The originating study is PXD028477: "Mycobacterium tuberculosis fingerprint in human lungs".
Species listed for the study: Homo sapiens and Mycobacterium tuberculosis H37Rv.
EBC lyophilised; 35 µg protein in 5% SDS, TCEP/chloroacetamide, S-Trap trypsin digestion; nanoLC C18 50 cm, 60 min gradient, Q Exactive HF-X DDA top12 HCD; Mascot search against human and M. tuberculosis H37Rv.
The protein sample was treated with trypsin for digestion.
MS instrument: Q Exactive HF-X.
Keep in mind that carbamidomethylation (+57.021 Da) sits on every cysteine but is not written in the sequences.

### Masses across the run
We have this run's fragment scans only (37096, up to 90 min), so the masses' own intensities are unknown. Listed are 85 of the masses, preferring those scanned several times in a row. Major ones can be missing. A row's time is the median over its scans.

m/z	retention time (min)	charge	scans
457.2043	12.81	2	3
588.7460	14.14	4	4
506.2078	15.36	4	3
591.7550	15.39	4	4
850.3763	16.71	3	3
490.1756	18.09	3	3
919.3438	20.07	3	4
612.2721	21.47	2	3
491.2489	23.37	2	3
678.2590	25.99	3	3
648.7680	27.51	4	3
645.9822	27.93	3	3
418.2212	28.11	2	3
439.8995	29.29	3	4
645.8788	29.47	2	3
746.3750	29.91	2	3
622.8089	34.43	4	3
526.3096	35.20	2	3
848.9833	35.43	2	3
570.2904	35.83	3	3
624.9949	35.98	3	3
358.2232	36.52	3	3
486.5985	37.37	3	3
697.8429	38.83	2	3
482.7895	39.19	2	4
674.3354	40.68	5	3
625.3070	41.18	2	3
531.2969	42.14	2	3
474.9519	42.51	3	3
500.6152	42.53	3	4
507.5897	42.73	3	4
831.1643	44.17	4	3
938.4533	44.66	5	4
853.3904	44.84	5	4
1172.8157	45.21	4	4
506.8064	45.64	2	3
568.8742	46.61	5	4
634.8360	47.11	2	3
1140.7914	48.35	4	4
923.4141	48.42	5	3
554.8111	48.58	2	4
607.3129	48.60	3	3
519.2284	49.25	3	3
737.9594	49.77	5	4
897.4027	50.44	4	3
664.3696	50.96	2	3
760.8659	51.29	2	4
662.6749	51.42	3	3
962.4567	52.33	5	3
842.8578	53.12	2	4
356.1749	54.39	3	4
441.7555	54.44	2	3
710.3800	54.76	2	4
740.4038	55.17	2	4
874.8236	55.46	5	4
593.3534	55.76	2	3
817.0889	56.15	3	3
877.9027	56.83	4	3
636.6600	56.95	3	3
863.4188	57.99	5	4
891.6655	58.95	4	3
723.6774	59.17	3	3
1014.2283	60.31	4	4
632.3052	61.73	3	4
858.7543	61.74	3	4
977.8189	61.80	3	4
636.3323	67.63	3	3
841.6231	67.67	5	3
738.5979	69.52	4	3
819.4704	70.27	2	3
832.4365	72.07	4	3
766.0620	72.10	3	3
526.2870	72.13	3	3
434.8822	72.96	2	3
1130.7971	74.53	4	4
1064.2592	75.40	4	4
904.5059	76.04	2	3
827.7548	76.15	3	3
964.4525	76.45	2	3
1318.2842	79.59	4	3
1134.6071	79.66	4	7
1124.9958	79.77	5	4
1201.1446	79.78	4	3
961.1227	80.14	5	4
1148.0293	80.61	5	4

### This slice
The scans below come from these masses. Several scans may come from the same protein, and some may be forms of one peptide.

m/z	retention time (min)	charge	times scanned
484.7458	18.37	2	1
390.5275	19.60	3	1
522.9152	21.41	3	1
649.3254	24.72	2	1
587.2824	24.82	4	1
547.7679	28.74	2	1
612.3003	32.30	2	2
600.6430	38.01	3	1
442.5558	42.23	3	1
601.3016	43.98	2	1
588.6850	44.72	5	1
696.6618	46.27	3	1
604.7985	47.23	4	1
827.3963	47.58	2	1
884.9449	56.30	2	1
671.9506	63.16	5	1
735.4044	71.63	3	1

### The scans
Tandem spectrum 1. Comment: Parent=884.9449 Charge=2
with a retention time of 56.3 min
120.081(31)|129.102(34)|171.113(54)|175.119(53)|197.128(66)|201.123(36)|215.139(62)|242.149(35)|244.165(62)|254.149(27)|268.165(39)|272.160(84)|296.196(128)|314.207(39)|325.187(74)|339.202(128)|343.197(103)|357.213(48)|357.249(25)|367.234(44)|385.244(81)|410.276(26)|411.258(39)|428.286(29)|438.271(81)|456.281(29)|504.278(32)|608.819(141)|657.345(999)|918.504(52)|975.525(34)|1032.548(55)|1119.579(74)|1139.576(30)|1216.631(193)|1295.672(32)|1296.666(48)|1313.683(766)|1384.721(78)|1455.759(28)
Peptide candidates:
- LSALAGTVCEHDPRSR (prob. 80%)
- something unlisted (prob. 20%)
Fragment assignments: 175.119: y1+, 201.123: b2+, 244.165: a3+, 254.149: b3-H2O+, 272.160: b3+, 357.249: a4+, 367.234: b4-H2O+, 385.244: b4+, 428.286: a5+, 438.271: b5-H2O+, 456.281: b5+

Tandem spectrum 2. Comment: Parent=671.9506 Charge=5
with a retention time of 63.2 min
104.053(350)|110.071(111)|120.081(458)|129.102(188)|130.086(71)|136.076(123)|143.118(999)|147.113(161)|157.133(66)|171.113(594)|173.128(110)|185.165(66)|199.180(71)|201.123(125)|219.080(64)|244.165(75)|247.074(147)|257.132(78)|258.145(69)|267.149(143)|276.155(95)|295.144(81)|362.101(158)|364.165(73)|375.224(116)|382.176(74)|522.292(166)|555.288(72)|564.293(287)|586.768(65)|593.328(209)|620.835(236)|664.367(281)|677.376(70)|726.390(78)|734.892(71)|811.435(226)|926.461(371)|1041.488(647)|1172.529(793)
Peptide candidates:
- FFSLLSGSLNSHGLELNADILGTDKINSGAHK (prob. 90%)
Fragment assignments: 110.071: H immonium, 120.081: F immonium, 129.102: y1-H2O+, 130.086: y1-NH3+, 147.113: y1+, 258.145: LSG internal, 267.149: a2+, 295.144: b2+, 364.165: b3-H2O+, 382.176: b3+, 555.288: y11-H2O++, 564.293: y11++, 620.835: y12++, 677.376: y13++, 726.390: y7+, 734.892: y14++
Probable second peptide in the scan: AVMDDFAAFVEK, 2+, precursor 671.82. Ions: 171.113: b2+, 276.155: y2+, 375.224: y3+, 522.292: y4+, 593.328: y5+, 664.367: y6+, 811.435: y7+, 926.461: y8+, 1041.488: y9+, 1172.529: y10+

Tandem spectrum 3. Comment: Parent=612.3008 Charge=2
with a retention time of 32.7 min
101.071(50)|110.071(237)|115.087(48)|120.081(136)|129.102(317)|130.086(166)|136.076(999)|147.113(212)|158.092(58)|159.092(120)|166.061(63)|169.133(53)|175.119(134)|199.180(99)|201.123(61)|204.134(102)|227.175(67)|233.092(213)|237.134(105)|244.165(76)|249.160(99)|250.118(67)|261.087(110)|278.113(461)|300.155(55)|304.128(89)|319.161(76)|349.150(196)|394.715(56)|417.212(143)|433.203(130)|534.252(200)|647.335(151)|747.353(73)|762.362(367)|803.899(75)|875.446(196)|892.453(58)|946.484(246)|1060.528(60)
Peptide candidates:
- YNALDLTNN[Deamidated]GK (prob. 98%)
Fragment assignments: 129.102: y1-H2O+, 130.086: y1-NH3+, 136.076: Y immonium, 147.113: y1+, 204.134: y2+, 250.118: a2+, 261.087: b2-NH3+, 278.113: b2+, 300.155: ALD internal, 319.161: y3+, 349.150: b3+, 433.203: y4+, 534.252: y5+, 647.335: y6+, 762.362: y7+, 875.446: y8+, 946.484: y9+, 1060.528: y10+

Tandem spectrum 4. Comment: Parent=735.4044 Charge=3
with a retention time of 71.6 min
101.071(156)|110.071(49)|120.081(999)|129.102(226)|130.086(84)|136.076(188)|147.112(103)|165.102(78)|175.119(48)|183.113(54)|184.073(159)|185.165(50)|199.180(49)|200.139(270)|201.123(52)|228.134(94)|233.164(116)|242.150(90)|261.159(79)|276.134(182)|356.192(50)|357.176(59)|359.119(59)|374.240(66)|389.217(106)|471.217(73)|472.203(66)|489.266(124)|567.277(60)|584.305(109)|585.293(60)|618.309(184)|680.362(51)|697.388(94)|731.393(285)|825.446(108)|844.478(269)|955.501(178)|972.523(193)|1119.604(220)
Peptide candidates:
- NLQDLLQFIFQLIEDNIK (prob. 99%)
Fragment assignments: 101.071: Q immonium, 120.081: F immonium, 129.102: y1-H2O+, 130.086: y1-NH3+, 147.112: y1+, 200.139: a2+, 228.134: b2+, 233.164: FI-CO internal, 242.150: LQ internal, 261.159: FI internal, 276.134: QF internal, 356.192: b3+, 357.176: LQD internal, 359.119: EDN internal, 374.240: y3+, 389.217: LQF internal, 471.217: b4+, 472.203: IEDN internal, 489.266: y4+, 567.277: b5-NH3+, 584.305: b5+, 618.309: y5+, 680.362: b6-NH3+, 697.388: b6+, 731.393: y6+, 825.446: b7+, 844.478: y7+, 972.523: b8+, 1119.604: y9+

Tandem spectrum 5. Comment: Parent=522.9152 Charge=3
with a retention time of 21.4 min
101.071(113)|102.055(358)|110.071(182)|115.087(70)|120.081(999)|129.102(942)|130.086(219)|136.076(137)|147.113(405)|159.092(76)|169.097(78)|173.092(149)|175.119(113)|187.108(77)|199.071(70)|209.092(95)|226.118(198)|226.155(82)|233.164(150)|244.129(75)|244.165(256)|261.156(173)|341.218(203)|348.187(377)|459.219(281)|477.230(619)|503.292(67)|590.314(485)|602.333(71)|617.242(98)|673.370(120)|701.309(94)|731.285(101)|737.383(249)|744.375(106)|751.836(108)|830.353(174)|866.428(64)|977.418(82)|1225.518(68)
Peptide candidates:
- VNKDDEEFIESNK (prob. 99%)
Fragment assignments: 102.055: E immonium, 120.081: F immonium, 129.102: y1-H2O+, 130.086: y1-NH3+, 147.113: y1+, 244.129: y2-NH3+, 261.156: y2+, 348.187: y3+, 459.219: y4-H2O+, 477.230: y4+, 590.314: y5+, 701.309: b6+, 737.383: y6+, 830.353: b7+, 866.428: y7+, 977.418: b8+, 1225.518: y10+

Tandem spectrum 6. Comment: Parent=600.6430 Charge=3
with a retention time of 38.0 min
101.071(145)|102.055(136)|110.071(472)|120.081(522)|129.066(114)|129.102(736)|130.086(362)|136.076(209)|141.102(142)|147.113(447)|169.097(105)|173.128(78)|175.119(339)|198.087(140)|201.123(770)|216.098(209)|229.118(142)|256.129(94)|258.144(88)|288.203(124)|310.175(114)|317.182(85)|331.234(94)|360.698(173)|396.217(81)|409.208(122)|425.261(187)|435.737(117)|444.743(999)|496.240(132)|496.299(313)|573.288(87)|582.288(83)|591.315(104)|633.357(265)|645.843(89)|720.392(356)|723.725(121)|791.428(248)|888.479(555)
Peptide candidates:
- TNFFHESGLEAHVALK (prob. 75%)
- something unlisted (prob. 25%)
Fragment assignments: 102.055: E immonium, 110.071: H immonium, 120.081: F immonium, 129.102: y1-H2O+, 130.086: y1-NH3+, 147.113: y1+, 198.087: b2-H2O+, 216.098: b2+, 258.144: SGL internal, 331.234: y3+, 645.843: y12++

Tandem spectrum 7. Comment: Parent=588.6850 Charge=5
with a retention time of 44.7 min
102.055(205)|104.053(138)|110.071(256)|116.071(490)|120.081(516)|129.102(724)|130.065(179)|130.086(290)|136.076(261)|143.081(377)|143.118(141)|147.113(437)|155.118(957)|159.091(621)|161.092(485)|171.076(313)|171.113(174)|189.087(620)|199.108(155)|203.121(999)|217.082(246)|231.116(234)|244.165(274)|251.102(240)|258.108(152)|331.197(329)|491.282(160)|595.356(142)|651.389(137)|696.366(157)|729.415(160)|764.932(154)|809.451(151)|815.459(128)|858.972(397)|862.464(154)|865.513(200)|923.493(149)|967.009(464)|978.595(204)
Peptide candidates:
- VAWHYDEEKIEFEWNTGTNVDTKK (prob. 60%)
- something unlisted (prob. 40%)
Fragment assignments: 102.055: E immonium, 110.071: H immonium, 120.081: F immonium, 129.102: y1-H2O+, 130.086: y1-NH3+, 136.076: Y immonium, 143.118: a2+, 147.113: y1+, 159.091: W immonium, 171.113: b2+, 491.282: y4+, 862.464: y8+

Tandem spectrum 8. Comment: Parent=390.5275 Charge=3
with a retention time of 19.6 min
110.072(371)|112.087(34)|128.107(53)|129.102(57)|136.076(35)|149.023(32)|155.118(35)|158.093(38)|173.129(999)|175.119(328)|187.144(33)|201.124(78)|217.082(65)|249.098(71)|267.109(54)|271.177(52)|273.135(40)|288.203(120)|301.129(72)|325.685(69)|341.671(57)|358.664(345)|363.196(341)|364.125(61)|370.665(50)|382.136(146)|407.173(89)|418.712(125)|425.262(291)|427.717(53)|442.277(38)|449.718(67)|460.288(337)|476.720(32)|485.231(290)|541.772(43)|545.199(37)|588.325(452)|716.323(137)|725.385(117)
Peptide candidates:
- SLDEHYHIR (prob. 99%)
Fragment assignments: 110.072: H immonium, 112.087: R-NH3 immonium, 136.076: Y immonium, 158.093: y1-NH3+, 173.129: a2+, 175.119: y1+, 201.124: b2+, 249.098: EH-H2O internal, 267.109: EH internal, 271.177: y2-NH3+, 273.135: HY-CO internal, 288.203: y2+, 301.129: HY internal, 363.196: y5++, 364.125: DEH-H2O internal, 382.136: DEH internal, 418.712: y6-H2O++, 425.262: y3+, 427.717: y6++, 476.720: y7-NH3++, 485.231: y7++, 541.772: y8++, 545.199: DEHY internal, 588.325: y4+, 725.385: y5+

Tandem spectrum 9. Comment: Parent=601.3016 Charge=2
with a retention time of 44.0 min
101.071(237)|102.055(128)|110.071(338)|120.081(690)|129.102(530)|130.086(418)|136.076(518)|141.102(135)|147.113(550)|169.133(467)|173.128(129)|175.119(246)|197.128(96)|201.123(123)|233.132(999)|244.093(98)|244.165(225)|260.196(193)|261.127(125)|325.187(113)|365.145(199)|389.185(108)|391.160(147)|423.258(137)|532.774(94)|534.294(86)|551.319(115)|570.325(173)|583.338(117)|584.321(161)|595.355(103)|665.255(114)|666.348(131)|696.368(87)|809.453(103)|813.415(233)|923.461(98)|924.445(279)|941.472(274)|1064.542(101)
Peptide candidates:
- M[Oxidation]IQFDQYIK (prob. 99%)
Fragment assignments: 101.071: Q immonium, 120.081: F immonium, 129.102: y1-H2O+, 130.086: y1-NH3+, 136.076: Y immonium, 147.113: y1+, 197.128: b2-CH4SO+, 233.132: a2+, 244.093: DQ internal, 260.196: y2+, 261.127: b2+, 325.187: b3-CH4SO+, 389.185: b3+, 391.160: QFD internal, 423.258: y3+, 534.294: y4-NH3+, 551.319: y4+, 666.348: y5+, 813.415: y6+, 923.461: y7-H2O+, 924.445: y7-NH3+, 941.472: y7+

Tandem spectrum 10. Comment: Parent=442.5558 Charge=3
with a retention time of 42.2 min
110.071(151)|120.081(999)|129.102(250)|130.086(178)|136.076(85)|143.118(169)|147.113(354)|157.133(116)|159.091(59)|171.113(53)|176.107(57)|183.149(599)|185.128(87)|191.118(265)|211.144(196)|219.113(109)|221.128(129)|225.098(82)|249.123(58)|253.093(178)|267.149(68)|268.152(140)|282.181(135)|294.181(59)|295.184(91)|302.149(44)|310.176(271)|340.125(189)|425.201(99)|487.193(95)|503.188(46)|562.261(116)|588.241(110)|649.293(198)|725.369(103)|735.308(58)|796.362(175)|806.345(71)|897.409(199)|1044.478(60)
Peptide candidates:
- PLAFTFSHDYK (prob. 99%)
Fragment assignments: 110.071: H immonium, 120.081: F immonium, 129.102: y1-H2O+, 130.086: y1-NH3+, 136.076: Y immonium, 147.113: y1+, 157.133: LA-CO internal, 183.149: a2+, 185.128: LA internal, 191.118: AF-CO internal, 211.144: b2+, 219.113: AF internal, 221.128: FT-CO internal, 225.098: SH internal, 249.123: FT internal, 253.093: HD internal, 282.181: b3+, 310.176: y2+, 340.125: SHD internal, 425.201: y3+, 487.193: FSHD internal, 503.188: SHDY internal, 562.261: y4+, 649.293: y5+, 796.362: y6+, 897.409: y7+, 1044.478: y8+

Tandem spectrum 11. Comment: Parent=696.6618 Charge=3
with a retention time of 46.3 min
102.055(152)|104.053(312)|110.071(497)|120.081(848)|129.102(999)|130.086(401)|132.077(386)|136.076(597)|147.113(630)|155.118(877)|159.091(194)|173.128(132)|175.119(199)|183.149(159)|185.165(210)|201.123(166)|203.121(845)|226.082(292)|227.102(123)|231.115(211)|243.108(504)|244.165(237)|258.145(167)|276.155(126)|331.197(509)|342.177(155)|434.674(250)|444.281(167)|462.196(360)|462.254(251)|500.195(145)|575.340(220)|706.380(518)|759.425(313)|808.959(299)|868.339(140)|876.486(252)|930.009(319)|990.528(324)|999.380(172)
Peptide candidates:
- DDKHEQDMVNGIMLSVEK (prob. 99%)
Fragment assignments: 102.055: E immonium, 104.053: M immonium, 110.071: H immonium, 129.102: y1-H2O+, 130.086: y1-NH3+, 147.113: y1+, 258.145: y2-H2O+, 276.155: y2+, 434.674: b7++, 462.254: y4+, 500.195: b8++, 575.340: y5+, 706.380: y6+, 868.339: b7+, 876.486: y8+, 990.528: y9+, 999.380: b8+

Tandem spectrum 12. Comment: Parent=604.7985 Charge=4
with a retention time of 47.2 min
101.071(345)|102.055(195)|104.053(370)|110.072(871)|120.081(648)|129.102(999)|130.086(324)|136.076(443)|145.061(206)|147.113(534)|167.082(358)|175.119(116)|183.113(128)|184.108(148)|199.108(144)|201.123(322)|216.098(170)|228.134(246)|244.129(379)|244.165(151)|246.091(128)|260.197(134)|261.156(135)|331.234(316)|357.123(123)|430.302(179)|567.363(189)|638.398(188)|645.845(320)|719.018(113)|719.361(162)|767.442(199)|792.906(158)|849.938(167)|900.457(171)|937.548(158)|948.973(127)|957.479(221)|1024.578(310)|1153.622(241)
Peptide candidates:
- SGVQMNTNFFHESGLEAHVALK (prob. 99%)
Fragment assignments: 101.071: Q immonium, 102.055: E immonium, 104.053: M immonium, 110.072: H immonium, 120.081: F immonium, 129.102: y1-H2O+, 130.086: y1-NH3+, 145.061: b2+, 147.113: y1+, 216.098: NT internal, 228.134: VQ internal, 244.129: b3+, 246.091: MN internal, 260.197: y2+, 331.234: y3+, 430.302: y4+, 567.363: y5+, 638.398: y6+, 645.845: y12++, 767.442: y7+, 792.906: y14++, 849.938: y15++, 900.457: y16++, 937.548: y9+, 948.973: y17-NH3++, 957.479: y17++, 1024.578: y10+, 1153.622: y11+

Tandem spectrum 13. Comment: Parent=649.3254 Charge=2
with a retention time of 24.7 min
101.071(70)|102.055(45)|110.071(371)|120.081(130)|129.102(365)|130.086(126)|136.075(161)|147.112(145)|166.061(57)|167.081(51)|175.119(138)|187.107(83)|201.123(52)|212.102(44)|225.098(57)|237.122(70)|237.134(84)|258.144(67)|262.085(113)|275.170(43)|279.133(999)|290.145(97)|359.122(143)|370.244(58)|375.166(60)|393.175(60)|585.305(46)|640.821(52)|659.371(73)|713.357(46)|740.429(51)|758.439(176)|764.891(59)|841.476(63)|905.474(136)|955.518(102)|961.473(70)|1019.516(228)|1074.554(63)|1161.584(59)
Peptide candidates:
- KLQSTTVM[Oxidation]NPY (prob. 99%)
Fragment assignments: 101.071: Q immonium, 136.075: Y immonium, 201.123: TV internal, 212.102: NP internal, 262.085: M[Oxidation]N internal, 279.133: y2+, 370.244: b3+, 375.166: y3-H2O+, 393.175: y3+, 659.371: b6+, 740.429: b7-H2O+, 758.439: b7+, 841.476: b8-CH4SO+, 905.474: b8+, 955.518: b9-CH4SO+, 1019.516: b9+

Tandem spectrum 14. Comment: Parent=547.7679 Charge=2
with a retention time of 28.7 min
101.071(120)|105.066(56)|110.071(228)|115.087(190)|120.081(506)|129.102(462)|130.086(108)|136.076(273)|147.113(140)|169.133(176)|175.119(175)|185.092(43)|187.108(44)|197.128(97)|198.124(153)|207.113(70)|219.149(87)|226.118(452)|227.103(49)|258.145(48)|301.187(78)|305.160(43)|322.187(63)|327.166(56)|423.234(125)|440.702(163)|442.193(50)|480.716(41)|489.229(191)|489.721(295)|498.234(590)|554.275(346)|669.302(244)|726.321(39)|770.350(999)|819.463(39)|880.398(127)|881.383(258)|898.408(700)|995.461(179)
Peptide candidates:
- VPQTDMTFR (prob. 99%)
Fragment assignments: 101.071: Q immonium, 120.081: F immonium, 169.133: a2+, 175.119: y1+, 197.128: b2+, 198.124: PQ-CO internal, 226.118: PQ internal, 305.160: y2-NH3+, 322.187: y2+, 327.166: PQT internal, 423.234: y3+, 440.702: y7-H2O++, 442.193: PQTD internal, 489.229: y8-H2O++, 489.721: y8-NH3++, 498.234: y8++, 554.275: y4+, 669.302: y5+, 770.350: y6+, 880.398: y7-H2O+, 881.383: y7-NH3+, 898.408: y7+, 995.461: y8+

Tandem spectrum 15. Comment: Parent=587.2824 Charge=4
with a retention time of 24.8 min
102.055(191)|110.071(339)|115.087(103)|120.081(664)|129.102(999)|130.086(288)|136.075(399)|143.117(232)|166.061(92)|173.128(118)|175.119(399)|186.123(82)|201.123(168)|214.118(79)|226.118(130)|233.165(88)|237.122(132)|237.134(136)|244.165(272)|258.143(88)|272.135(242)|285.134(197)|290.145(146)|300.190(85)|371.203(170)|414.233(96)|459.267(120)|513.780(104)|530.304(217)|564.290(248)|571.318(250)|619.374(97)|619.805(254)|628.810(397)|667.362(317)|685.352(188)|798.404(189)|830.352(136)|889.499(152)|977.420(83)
Peptide candidates:
- VNKDDEEFIESNKMHAINGR (prob. 99%)
Fragment assignments: 102.055: E immonium, 110.071: H immonium, 120.081: F immonium, 175.119: y1+, 186.123: a2+, 214.118: b2+, 459.267: y4+, 530.304: y5+, 564.290: y10++, 619.805: y11-H2O++, 628.810: y11++, 667.362: y6+, 685.352: y12++, 798.404: y7+, 830.352: b7+, 977.420: b8+

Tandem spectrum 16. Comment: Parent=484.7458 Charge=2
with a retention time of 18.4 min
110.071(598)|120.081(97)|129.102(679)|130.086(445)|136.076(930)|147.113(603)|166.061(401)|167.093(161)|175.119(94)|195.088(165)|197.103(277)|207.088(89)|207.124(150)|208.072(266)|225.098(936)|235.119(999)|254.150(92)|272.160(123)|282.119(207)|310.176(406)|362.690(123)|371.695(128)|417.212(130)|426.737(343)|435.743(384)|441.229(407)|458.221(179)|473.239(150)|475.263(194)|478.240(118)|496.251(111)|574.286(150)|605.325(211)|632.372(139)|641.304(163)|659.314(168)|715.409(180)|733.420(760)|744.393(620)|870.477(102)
Peptide candidates:
- SHGITYYK (prob. 99%)
Fragment assignments: 110.071: H immonium, 129.102: y1-H2O+, 130.086: y1-NH3+, 136.076: Y immonium, 147.113: y1+, 167.093: HG-CO internal, 195.088: HG internal, 197.103: a2+, 207.088: b2-H2O+, 225.098: b2+, 254.150: GIT-H2O internal, 272.160: GIT internal, 282.119: b3+, 310.176: y2+, 441.229: y7++, 473.239: y3+, 478.240: b5-H2O+, 496.251: b5+, 574.286: y4+, 641.304: b6-H2O+, 659.314: b6+, 744.393: y6+

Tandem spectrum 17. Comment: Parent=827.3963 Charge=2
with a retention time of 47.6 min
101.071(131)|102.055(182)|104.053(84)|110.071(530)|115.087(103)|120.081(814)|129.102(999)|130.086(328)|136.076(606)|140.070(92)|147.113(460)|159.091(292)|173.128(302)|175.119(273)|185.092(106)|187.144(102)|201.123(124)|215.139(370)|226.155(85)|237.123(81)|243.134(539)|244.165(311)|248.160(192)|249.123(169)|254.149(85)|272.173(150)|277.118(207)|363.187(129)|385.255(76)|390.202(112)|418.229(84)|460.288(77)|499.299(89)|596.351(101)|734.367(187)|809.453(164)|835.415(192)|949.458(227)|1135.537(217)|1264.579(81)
Peptide candidates:
- IEFEWNTGTNVDTK (prob. 99%)
Fragment assignments: 102.055: E immonium, 120.081: F immonium, 129.102: y1-H2O+, 130.086: y1-NH3+, 147.113: y1+, 159.091: W immonium, 215.139: a2+, 243.134: b2+, 248.160: y2+, 249.123: EF-CO internal, 277.118: EF internal, 363.187: y3+, 390.202: b3+, 734.367: y7+, 835.415: y8+, 949.458: y9+, 1135.537: y10+, 1264.579: y11+

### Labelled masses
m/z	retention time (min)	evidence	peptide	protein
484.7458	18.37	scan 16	SHGITYYK	CP
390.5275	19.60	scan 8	SLDEHYHIR	APOB
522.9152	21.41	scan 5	VNKDDEEFIESNK	CP
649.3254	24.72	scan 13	KLQSTTVM[Oxidation]NPY	APOB
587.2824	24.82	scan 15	VNKDDEEFIESNKMHAINGR	CP
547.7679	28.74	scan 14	VPQTDMTFR	APOB
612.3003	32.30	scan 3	YNALDLTNN[Deamidated]GK	APOB
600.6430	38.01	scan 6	TNFFHESGLEAHVALK (uncertain)	APOB, if the peptide is right
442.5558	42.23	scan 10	PLAFTFSHDYK	APOB
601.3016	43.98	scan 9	M[Oxidation]IQFDQYIK	APOB
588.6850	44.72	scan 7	VAWHYDEEKIEFEWNTGTNVDTKK (uncertain)	APOB, if the peptide is right
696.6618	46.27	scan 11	DDKHEQDMVNGIMLSVEK	APOB
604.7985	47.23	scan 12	SGVQMNTNFFHESGLEAHVALK	APOB
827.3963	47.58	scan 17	IEFEWNTGTNVDTK	APOB
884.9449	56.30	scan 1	LSALAGTVCEHDPRSR (uncertain)	-
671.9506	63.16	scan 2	FFSLLSGSLNSHGLELNADILGTDKINSGAHK	APOB
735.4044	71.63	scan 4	NLQDLLQFIFQLIEDNIK	APOB

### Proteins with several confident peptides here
- Scans 2, 3, 4, 8, 9, 10, 11, 12, 13, 14 and 17: 11 peptides of Apolipoprotein B-100 (APOB, P04114). These scans cover residues 743-760, 897-918, 1174-1187, 1216-1224, 1611-1642, 1803-1813, 1937-1947, 2178-2186, 2211-2219, 4298-4315 and 4541-4551 of its 4563 residues. Scans 6 and 7 may belong here too.
- Scans 5, 15 and 16: 3 peptides of Ceruloplasmin (CP, P00450). These scans cover residues 121-128 and 945-964 of its 1065 residues.